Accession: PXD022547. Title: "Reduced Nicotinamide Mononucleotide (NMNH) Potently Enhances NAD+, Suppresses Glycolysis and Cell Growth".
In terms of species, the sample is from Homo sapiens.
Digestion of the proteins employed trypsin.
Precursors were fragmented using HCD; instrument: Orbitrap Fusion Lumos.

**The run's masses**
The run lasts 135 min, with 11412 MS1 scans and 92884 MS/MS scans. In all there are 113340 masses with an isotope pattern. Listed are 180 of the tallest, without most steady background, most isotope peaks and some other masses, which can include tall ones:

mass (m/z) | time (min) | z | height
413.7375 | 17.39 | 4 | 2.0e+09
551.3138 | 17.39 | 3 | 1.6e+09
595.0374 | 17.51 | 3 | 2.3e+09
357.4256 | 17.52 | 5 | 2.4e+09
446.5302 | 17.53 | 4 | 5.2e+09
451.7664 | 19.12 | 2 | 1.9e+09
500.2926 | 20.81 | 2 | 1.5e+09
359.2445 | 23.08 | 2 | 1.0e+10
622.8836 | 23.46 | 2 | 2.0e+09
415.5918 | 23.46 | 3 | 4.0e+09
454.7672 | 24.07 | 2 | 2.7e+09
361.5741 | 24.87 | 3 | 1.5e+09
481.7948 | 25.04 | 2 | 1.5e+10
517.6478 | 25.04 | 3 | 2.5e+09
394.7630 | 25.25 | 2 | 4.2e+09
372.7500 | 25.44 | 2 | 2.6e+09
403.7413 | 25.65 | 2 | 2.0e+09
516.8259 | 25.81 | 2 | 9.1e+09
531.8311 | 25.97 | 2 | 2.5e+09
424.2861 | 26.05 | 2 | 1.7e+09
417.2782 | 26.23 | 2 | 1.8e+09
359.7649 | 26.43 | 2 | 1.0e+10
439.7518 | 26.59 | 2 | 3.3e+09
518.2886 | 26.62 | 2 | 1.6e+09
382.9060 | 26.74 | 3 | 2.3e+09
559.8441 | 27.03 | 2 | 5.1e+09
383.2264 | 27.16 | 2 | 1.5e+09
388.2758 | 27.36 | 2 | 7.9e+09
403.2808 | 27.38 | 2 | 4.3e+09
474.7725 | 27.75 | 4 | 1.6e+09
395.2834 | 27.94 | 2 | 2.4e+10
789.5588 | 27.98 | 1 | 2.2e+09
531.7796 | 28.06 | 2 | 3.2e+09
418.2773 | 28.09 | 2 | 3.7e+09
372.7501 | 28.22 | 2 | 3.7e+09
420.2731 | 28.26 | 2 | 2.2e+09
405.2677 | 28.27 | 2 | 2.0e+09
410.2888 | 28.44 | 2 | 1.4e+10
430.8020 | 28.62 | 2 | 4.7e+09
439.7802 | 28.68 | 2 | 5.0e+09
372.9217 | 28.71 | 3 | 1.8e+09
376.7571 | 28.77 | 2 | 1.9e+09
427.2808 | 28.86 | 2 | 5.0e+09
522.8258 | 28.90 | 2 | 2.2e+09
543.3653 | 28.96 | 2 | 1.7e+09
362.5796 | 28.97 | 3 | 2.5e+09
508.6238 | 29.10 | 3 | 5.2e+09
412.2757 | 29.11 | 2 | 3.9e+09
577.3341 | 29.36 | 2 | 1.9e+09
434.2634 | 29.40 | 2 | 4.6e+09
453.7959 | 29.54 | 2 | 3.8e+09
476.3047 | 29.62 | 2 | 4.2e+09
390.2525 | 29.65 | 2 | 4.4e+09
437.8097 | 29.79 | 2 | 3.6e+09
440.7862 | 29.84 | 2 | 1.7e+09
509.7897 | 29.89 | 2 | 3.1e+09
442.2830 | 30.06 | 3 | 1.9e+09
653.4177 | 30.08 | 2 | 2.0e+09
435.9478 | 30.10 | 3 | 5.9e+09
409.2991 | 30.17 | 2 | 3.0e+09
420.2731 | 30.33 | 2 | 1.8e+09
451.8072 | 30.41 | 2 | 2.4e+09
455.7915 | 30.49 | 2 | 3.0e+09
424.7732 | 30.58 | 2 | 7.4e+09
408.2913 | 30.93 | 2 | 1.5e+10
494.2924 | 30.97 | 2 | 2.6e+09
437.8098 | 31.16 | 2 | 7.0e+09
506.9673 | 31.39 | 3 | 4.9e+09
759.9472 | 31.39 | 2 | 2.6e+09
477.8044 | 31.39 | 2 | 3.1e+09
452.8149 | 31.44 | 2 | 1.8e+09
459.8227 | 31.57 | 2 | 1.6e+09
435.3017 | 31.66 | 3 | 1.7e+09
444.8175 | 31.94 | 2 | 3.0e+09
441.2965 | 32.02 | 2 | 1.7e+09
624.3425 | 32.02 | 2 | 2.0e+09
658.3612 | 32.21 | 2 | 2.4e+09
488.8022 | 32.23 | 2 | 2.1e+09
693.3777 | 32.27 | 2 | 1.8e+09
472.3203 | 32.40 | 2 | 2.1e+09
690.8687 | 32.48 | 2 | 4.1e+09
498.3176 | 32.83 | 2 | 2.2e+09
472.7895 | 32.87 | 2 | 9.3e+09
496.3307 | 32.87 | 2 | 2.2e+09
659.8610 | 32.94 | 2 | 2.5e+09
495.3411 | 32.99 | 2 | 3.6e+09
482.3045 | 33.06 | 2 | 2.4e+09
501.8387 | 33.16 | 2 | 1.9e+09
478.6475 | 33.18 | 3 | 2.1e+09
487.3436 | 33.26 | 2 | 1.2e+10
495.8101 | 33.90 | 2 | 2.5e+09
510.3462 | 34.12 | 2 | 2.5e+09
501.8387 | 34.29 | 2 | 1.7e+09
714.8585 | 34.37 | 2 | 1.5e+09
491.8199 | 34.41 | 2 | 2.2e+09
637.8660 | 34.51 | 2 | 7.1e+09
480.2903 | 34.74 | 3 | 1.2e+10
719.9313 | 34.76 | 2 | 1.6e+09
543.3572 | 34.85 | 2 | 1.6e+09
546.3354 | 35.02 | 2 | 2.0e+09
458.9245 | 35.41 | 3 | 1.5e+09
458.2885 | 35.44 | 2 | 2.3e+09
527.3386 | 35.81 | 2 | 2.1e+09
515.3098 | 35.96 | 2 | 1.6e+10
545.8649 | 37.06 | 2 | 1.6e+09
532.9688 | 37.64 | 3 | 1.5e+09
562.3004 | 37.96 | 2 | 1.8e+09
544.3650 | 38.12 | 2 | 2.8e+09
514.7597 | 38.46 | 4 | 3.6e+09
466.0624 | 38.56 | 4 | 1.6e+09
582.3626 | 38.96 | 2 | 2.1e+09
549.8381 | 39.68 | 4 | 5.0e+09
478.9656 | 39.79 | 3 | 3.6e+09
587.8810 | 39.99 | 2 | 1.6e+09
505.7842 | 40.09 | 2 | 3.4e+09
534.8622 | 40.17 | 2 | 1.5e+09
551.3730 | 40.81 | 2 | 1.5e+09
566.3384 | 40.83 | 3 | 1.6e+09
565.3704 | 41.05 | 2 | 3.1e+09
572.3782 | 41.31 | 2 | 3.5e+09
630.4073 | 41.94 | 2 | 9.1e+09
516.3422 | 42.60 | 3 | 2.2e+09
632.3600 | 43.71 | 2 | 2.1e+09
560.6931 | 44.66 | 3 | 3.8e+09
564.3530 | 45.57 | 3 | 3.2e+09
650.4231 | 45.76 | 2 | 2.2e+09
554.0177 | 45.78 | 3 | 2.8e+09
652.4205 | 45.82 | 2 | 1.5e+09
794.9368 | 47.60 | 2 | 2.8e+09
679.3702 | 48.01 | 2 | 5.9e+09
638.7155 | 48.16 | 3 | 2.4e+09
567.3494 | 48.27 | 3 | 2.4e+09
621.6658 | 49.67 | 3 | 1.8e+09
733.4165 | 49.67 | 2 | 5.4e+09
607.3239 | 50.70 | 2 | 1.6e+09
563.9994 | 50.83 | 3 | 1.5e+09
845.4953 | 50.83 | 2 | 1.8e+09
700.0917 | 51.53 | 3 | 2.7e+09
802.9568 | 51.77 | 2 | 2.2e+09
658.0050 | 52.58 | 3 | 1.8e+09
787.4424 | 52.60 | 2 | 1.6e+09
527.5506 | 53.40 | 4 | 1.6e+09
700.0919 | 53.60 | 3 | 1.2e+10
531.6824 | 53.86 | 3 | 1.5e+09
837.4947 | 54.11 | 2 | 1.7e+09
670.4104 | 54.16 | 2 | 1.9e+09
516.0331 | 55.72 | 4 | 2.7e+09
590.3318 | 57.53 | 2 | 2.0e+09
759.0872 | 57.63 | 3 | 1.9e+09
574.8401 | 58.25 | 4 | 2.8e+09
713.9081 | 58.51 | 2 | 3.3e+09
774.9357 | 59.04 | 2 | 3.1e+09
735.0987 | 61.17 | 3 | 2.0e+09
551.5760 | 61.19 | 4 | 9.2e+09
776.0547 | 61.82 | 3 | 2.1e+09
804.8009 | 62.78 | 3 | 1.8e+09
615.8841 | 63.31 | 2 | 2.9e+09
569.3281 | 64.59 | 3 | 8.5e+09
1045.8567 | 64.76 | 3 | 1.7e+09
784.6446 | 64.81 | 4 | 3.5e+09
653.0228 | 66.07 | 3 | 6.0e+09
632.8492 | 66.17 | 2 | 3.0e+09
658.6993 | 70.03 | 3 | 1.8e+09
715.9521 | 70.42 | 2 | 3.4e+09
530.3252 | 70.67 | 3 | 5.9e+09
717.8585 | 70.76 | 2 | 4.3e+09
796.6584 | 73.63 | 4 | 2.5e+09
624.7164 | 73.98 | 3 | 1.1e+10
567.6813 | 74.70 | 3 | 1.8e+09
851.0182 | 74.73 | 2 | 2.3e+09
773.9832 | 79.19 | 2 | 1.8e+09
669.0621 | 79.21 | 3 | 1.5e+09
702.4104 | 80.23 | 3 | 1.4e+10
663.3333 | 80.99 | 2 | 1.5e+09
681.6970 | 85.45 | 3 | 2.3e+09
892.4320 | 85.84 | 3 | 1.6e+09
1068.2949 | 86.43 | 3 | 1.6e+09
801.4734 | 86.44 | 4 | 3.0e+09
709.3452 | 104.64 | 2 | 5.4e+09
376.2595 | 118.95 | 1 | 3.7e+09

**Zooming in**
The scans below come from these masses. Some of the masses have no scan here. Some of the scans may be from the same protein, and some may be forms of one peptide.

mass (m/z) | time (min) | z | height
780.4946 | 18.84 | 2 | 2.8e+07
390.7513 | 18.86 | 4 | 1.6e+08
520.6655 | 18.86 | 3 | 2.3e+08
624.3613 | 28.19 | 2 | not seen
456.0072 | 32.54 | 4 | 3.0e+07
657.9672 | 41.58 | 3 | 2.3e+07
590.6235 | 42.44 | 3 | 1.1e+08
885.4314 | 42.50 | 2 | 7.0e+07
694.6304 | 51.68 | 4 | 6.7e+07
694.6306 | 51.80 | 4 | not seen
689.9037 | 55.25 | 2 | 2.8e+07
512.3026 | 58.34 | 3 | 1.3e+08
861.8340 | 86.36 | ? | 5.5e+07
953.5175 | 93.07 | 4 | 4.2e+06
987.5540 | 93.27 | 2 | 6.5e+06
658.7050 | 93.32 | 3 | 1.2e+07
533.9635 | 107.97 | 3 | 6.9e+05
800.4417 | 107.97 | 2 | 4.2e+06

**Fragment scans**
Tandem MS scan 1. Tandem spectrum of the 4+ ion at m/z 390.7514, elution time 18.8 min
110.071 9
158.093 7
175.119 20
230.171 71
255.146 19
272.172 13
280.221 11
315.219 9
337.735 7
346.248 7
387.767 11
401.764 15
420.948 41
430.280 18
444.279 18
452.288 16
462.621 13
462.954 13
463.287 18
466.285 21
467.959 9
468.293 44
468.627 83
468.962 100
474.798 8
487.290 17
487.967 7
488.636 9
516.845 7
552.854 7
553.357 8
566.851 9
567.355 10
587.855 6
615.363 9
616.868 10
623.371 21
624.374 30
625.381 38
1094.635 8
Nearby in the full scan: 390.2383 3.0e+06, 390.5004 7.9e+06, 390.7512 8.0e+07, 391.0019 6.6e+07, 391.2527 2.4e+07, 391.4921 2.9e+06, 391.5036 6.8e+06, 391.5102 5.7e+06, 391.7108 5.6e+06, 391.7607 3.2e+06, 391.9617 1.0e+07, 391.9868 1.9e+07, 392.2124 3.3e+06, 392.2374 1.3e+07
What each peak is:
230.171 cleaved tag
466.285 b4++
175.119 y1
255.146 y2-NH3
430.280 b5+++
487.290 y6++
401.764 b3++
272.172 y2
315.219 y3++
158.093 y1-NH3
337.735 b2++
Peptide: (+229.16)-K(+229.16)SQEK(+229.16)PR, probability 0.99

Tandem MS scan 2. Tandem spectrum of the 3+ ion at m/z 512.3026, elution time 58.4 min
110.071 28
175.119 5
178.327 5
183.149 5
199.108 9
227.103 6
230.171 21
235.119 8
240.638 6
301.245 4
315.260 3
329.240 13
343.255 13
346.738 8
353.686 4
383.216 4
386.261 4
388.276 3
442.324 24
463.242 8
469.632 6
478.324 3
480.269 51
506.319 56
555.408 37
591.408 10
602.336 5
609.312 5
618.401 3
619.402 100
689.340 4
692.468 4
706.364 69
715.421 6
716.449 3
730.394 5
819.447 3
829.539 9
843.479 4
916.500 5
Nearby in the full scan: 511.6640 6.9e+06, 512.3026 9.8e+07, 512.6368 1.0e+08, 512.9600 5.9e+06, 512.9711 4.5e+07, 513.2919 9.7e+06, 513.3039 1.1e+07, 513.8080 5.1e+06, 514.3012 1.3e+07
What each peak is:
619.402 b3
706.364 y6
506.319 b2
480.269 y4
110.071 imm. H
230.171 cleaved tag
343.255 b1
591.408 a3
829.539 b5
199.108 int(PE-CO)
463.242 y4-NH3
235.119 int(PH)
240.638 y4++
227.103 int(PE)
609.312 y5
916.500 y8
175.119 y1
353.686 y6++
689.340 y6-NH3
383.216 y3
716.449 b4
315.260 a1
478.324 a2
819.447 y7
Peptide: (+229.16)-IYIPLPEPHAR, probability 0.99

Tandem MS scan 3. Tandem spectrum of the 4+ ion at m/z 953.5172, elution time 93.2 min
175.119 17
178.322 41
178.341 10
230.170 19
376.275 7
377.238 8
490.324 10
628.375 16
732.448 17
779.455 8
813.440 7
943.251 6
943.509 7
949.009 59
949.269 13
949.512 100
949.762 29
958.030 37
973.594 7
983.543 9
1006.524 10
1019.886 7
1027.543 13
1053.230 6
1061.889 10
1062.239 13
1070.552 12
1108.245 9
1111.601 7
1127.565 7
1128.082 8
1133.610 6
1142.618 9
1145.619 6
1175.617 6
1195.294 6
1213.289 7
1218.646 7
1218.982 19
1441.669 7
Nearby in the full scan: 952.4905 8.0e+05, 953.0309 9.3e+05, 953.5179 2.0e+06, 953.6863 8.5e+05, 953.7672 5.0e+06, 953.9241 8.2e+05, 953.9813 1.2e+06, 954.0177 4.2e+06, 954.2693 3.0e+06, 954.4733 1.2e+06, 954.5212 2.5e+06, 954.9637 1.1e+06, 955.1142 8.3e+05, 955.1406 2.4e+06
What each peak is:
949.512 b14-NH3++
949.009 y18++
958.030 b14++
230.170 cleaved tag
732.448 b4
175.119 y1
628.375 y6
949.269 precursor-NH3++++
1006.524 y19++
490.324 b2
1061.889 b26+++
377.238 b1
779.455 b11++
973.594 b6
1127.565 y21++
1111.601 y11
943.509 b22+++
1145.619 y31+++
Peptide: (+229.16)-FLLELQISNNRLEDAGVRELC(+57.02)QGLGQPGSVLR, probability 0.90

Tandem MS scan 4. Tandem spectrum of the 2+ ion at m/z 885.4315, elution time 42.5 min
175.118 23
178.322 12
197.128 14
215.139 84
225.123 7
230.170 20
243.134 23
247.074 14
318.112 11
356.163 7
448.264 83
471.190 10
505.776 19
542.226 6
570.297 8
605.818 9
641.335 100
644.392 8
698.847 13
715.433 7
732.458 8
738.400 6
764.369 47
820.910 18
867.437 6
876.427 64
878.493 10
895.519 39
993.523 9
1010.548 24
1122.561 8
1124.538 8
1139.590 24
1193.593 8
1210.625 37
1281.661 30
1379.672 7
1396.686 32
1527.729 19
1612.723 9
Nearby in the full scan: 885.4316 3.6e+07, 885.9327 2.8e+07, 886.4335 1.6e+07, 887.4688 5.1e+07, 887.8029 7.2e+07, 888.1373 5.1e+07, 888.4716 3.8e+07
What each peak is:
641.335 y9++
215.139 a2
876.427 precursor-H2O++
764.369 y11++
895.519 y5
1210.625 y8
1396.686 y10
1281.661 y9
1139.590 y7
1010.548 y6
175.118 y1
243.134 b2
230.170 cleaved tag
505.776 y6++
1527.729 y11
820.910 y12++
247.074 int(MD)
698.847 y10++
318.112 int(MDA)
471.190 b4-H2O
878.493 y5-NH3
605.818 y8++
993.523 y6-NH3
732.458 y4
1122.561 y7-NH3
570.297 y7++
1193.593 y8-NH3
644.392 y3-NH3
1379.672 y10-NH3
225.123 b2-H2O
356.163 b3-H2O
715.433 y4-NH3
542.226 b5-H2O
Peptide: EIMDAAEDYAK(+229.16)ER, probability 0.99

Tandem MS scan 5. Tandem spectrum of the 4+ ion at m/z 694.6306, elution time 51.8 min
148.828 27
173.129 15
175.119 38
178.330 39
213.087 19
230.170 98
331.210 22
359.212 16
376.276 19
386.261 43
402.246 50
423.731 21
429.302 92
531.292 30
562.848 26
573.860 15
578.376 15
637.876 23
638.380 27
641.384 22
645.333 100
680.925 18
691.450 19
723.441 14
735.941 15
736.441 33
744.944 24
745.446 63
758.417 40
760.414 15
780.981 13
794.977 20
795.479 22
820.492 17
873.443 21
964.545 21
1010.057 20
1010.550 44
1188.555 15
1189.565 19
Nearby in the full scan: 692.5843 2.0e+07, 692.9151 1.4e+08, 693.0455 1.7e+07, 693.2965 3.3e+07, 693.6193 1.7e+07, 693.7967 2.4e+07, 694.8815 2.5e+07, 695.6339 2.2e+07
What each peak is:
645.333 y6
230.170 cleaved tag
429.302 b2
402.246 y4
758.417 y7
175.119 y1
736.441 b9-NH3++
531.292 y5
638.380 b7++ 13C
744.944 b9++
637.876 b7++
641.384 b4
331.210 y3
873.443 y8
1189.565 y11 13C
213.087 int(PD)
735.941 b9-H2O++
1188.555 y11
Peptide: AK(+229.16)PDFK(+229.16)ELTVSNNDINEAGVR, probability 0.99

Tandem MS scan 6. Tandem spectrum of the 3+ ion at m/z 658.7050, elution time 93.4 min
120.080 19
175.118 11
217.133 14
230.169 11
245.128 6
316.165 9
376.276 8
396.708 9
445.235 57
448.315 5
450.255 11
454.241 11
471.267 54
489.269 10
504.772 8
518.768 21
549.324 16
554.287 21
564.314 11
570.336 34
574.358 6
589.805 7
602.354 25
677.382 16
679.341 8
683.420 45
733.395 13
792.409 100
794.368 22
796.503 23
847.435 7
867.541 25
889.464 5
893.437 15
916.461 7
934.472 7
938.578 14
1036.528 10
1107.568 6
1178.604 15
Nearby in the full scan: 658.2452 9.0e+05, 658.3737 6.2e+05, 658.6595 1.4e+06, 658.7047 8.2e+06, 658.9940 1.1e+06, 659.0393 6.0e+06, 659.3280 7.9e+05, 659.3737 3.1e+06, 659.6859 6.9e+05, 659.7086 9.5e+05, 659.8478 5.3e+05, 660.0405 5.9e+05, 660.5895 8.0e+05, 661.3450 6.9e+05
What each peak is:
792.409 b5
471.267 y5
683.420 y7
570.336 y6
867.541 y9
796.503 y8
120.080 imm. F
677.382 b4
549.324 b3
1178.604 b9
938.578 y10
217.133 int(PF-CO)
175.118 y1
454.241 y5-NH3
450.255 b2
230.169 cleaved tag
1036.528 b7
316.165 int(PFA)
1107.568 b8
245.128 int(PF)
889.464 b6
Peptide: (+229.16)-GYVQDPFAALLVPGAAR, probability 0.99

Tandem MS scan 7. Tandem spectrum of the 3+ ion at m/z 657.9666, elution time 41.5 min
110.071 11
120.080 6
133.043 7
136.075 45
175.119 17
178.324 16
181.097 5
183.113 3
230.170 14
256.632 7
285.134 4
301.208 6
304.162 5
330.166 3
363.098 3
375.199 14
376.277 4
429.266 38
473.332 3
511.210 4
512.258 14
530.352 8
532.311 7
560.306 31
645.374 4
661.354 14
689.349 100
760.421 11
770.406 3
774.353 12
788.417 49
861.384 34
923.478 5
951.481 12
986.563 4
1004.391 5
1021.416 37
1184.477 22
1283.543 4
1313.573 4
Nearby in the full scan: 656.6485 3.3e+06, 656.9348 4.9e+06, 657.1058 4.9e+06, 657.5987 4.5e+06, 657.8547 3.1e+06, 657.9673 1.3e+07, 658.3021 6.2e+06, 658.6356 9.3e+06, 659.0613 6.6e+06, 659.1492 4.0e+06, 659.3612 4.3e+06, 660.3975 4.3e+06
What each peak is:
689.349 b4
788.417 b5
136.075 imm. Y
429.266 b2
1021.416 y8
861.384 y7
560.306 b3
1184.477 y9
175.119 y1
375.199 y3
512.258 y4
230.170 cleaved tag
661.354 a4
774.353 y6
951.481 b6
110.071 imm. H
760.421 a5
133.043 imm. C(cam)
532.311 a3
256.632 y4++
120.080 imm. F
301.208 b1
1004.391 y8-NH3
304.162 y2
285.134 int(FH)
511.210 y8++
1313.573 b9
1283.543 y10
330.166 y5++
770.406 b5-H2O
363.098 int(C(+57.02)SD)
Peptide: (+229.16)-AQMEVYC(+57.02)SDFHAER, probability 0.99

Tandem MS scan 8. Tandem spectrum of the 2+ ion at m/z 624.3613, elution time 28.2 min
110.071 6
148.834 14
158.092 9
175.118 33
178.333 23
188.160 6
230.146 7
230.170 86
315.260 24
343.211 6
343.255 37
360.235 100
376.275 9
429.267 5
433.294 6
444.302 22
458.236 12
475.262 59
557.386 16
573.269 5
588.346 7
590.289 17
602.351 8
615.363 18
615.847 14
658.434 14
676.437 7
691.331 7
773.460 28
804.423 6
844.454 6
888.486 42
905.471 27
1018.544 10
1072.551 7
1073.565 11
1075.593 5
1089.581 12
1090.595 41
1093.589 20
What each peak is:
230.170 cleaved tag
475.262 y4
343.255 b1
175.118 y1
773.460 b5
905.471 y8
315.260 a1
444.302 b2
590.289 y5
557.386 b3
615.847 precursor-NH3++
658.434 b4
458.236 y4-NH3
158.092 y1-NH3
691.331 y6
804.423 y7
Peptide: (+229.16)-LTLTDAQTR, probability 0.99

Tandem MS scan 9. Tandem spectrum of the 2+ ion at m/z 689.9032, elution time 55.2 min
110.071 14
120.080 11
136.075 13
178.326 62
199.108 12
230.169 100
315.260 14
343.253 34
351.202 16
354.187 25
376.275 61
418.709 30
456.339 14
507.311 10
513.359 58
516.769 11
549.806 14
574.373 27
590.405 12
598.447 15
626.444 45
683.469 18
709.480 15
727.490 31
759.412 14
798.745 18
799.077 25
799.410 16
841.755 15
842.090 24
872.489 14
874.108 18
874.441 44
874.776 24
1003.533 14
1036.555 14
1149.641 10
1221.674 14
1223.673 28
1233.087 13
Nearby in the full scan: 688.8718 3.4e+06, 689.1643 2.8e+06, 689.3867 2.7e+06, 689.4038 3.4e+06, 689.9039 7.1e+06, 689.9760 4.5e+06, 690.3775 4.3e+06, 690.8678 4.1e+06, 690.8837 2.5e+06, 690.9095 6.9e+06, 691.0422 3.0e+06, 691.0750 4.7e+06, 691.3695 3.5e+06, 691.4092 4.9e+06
What each peak is:
230.169 cleaved tag
376.275 y1
343.253 b1
315.260 a1
1036.555 y7
759.412 b5
1003.533 b7
872.489 b6
507.311 y2
Peptide: (+229.16)-LSEAELMK(+229.16), probability 0.98

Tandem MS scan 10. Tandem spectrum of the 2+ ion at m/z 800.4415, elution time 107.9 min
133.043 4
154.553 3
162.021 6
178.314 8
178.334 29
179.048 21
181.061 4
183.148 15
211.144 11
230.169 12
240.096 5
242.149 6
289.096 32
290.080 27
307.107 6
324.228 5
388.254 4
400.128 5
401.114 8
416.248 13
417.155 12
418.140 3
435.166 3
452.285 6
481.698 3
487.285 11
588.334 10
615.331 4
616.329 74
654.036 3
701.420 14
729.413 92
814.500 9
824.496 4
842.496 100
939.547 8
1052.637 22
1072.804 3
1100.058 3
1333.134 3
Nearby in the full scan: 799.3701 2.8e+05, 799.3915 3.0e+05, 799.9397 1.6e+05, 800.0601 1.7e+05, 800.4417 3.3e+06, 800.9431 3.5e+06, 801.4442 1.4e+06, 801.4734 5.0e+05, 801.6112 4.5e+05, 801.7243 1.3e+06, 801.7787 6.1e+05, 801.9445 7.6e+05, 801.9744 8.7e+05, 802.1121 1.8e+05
What each peak is:
842.496 b5
729.413 b4
616.329 b3
289.096 y2-H2O
290.080 y2-NH3
1052.637 b7
179.048 y1
183.148 int(LP-CO)
701.420 a4
416.248 b1
417.155 y3-H2O
230.169 cleaved tag
211.144 int(LP)
487.285 b2
588.334 a3
814.500 a5
939.547 b6
307.107 y2
242.149 int(LQ)
452.285 int(PLLQ)
324.228 int(LLP)
824.496 b5-H2O
388.254 a1
133.043 imm. C(cam)
435.166 y3
418.140 y3-NH3
Peptide: (+229.16)-WAELLPLLQQC(+57.02), probability 0.99

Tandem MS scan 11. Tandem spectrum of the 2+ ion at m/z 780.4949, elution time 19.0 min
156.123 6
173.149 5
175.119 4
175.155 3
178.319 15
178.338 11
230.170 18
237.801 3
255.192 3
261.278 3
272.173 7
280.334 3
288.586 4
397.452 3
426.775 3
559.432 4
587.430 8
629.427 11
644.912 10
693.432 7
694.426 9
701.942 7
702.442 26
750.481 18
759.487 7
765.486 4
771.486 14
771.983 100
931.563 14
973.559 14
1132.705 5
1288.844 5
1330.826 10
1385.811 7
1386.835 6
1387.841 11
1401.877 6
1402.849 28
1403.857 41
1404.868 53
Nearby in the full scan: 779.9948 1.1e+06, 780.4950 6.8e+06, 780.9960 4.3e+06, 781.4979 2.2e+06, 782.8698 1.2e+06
What each peak is:
771.983 precursor-NH3++
230.170 cleaved tag
771.486 precursor-H2O++
973.559 y6
931.563 b4
629.427 y3
644.912 b5++
587.430 b1
693.432 b6++
272.173 y2
1288.844 b5
175.119 y1
559.432 a1
Peptide: (+229.16)-K(+229.16)SQEK(+229.16)PR, probability 0.85; something unlisted, probability 0.15

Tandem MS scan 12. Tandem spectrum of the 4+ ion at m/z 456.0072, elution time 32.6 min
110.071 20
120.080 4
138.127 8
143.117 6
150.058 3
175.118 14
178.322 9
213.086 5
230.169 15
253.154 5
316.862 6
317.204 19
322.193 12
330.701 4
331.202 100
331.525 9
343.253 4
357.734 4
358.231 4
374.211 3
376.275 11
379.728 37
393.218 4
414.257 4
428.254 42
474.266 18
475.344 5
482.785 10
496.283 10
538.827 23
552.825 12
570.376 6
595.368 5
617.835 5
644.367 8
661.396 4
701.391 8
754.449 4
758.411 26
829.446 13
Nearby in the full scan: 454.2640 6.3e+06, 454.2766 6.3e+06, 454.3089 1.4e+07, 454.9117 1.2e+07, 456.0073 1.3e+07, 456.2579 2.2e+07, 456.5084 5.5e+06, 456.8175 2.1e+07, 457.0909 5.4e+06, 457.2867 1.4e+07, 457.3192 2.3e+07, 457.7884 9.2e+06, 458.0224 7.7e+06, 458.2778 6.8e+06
What each peak is:
331.202 b4++
428.254 b6++
379.728 b5++
758.411 y8
110.071 imm. H
474.266 y4
230.169 cleaved tag
175.118 y1
829.446 y9
322.193 b4-H2O++
331.525 b7+++
644.367 y6
701.391 y7
617.835 b11++
120.080 imm. F
393.218 b10+++
661.396 b4
374.211 b9+++
Peptide: (+229.16)-RFGAPPHAGGGIGLER, probability 0.99

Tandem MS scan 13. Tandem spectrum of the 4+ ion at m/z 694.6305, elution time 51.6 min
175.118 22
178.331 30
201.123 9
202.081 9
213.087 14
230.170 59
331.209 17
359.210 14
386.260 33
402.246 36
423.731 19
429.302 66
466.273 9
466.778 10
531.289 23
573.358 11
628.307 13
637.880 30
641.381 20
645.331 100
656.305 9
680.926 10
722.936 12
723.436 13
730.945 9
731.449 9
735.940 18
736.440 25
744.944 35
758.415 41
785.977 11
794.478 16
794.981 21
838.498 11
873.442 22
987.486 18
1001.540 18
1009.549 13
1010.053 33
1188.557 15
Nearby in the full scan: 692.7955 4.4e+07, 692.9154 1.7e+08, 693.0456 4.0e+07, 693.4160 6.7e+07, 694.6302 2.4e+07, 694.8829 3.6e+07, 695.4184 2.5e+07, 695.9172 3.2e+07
The same precursor as scan 5 and at about the same time. The peaks in common include that scan's y1, y3, y4, y5, y6, y7, y8 and y11.
What each peak is:
645.331 y6
429.302 b2
230.170 cleaved tag
758.415 y7
402.246 y4
744.944 b9++
637.880 b7++
736.440 b9-H2O++ 13C
531.289 y5
175.118 y1
873.442 y8
794.981 b10++ 13C
641.381 b4
735.940 b9-H2O++
987.486 y9
331.209 y3
794.478 b10++
1188.557 y11
213.087 int(PD)
628.307 y6-NH3
1009.549 b14++
573.358 b6++
201.123 int(TV)
202.081 int(SN)
Peptide: AK(+229.16)PDFK(+229.16)ELTVSNNDINEAGVR, probability 0.99

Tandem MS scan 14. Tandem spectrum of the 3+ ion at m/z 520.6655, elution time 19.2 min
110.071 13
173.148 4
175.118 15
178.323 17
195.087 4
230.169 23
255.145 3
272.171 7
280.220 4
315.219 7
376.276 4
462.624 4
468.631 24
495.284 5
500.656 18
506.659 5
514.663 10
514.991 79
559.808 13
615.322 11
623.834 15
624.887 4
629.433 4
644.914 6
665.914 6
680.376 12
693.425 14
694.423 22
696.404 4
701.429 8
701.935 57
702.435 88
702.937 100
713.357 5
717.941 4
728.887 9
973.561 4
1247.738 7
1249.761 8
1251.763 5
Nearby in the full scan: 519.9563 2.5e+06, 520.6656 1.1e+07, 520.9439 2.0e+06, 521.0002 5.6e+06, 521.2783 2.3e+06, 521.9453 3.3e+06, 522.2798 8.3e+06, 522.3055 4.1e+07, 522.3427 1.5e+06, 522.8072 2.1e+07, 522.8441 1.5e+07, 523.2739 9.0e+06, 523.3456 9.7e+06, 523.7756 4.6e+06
Same neutral mass as scan 11, in a different charge state and at about the same time. The peaks in common include that scan's b5++, y1, y2, y3 and y6.
What each peak is:
514.991 precursor-NH3+++
230.169 cleaved tag
175.118 y1
514.663 precursor-H2O+++
315.219 y3++
272.171 y2
644.914 b5++
973.561 y6
629.433 y3
255.145 y2-NH3
Peptide: (+229.16)-K(+229.16)SQEK(+229.16)PR, probability 0.99

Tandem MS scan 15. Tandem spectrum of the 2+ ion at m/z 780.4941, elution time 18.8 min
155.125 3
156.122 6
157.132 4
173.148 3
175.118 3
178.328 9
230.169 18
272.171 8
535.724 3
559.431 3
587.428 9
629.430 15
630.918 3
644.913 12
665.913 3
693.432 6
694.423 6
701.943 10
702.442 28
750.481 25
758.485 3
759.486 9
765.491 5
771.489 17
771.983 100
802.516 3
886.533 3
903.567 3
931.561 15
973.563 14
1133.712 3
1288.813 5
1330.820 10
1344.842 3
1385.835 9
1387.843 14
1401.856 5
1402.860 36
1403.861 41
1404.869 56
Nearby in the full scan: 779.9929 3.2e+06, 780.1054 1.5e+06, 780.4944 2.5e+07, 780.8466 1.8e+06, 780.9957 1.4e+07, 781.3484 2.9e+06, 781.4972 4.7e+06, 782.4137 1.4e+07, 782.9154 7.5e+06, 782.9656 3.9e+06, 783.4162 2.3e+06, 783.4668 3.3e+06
The same neutral mass as scan 14, at another charge and at about the same time. Recurring here: scan 14's b5++, y1, y2, y3 and y6.
What each peak is:
771.983 precursor-NH3++
230.169 cleaved tag
771.489 precursor-H2O++
931.561 b4
629.430 y3
973.563 y6
644.913 b5++
587.428 b1
272.171 y2
693.432 b6++
1288.813 b5
175.118 y1
903.567 a4
886.533 y5
802.516 b3
559.431 a1
Peptide: (+229.16)-K(+229.16)SQEK(+229.16)PR, probability 0.99

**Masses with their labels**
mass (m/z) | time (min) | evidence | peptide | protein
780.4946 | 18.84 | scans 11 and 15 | (+229.16)-K(+229.16)SQEK(+229.16)PR | DARS1
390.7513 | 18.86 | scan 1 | (+229.16)-K(+229.16)SQEK(+229.16)PR | DARS1
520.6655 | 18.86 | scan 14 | (+229.16)-K(+229.16)SQEK(+229.16)PR | DARS1
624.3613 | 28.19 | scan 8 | (+229.16)-LTLTDAQTR | PKP4
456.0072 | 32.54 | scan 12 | (+229.16)-RFGAPPHAGGGIGLER | DARS1
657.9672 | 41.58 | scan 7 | (+229.16)-AQMEVYC(+57.02)SDFHAER | OPTN
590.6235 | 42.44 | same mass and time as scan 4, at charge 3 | EIMDAAEDYAK(+229.16)ER | DARS1
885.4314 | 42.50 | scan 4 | EIMDAAEDYAK(+229.16)ER | DARS1
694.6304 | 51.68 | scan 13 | AK(+229.16)PDFK(+229.16)ELTVSNNDINEAGVR | RNH1
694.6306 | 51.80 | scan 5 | AK(+229.16)PDFK(+229.16)ELTVSNNDINEAGVR | RNH1
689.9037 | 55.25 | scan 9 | (+229.16)-LSEAELMK(+229.16) | OPTN
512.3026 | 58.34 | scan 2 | (+229.16)-IYIPLPEPHAR | VPS4B
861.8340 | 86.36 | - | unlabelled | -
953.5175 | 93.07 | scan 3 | (+229.16)-FLLELQISNNRLEDAGVRELC(+57.02)QGLGQPGSVLR | RNH1
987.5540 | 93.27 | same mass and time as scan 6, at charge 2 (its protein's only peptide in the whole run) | (+229.16)-GYVQDPFAALLVPGAAR | LCMT2 (rests on one peptide)
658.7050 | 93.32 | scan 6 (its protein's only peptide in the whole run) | (+229.16)-GYVQDPFAALLVPGAAR | LCMT2 (rests on one peptide)
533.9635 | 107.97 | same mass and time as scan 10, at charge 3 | (+229.16)-WAELLPLLQQC(+57.02) | RNH1
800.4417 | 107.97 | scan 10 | (+229.16)-WAELLPLLQQC(+57.02) | RNH1

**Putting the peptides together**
- Scans 1, 4, 11, 12, 14 and 15: 3 peptides of Aspartate--tRNA ligase, cytoplasmic (DARS1, P14868). These scans cover residues 9-28 and 460-475 of its 501 residues.
- Scans 3, 5, 10 and 13: 3 peptides of Ribonuclease inhibitor (RNH1, P13489). These scans cover residues 20-30, 168-188 and 342-373 of its 461 residues.
- Scans 7 and 9: 2 peptides of Optineurin (OPTN, Q96CV9). These scans cover residues 320-327 and 466-479 of its 577 residues.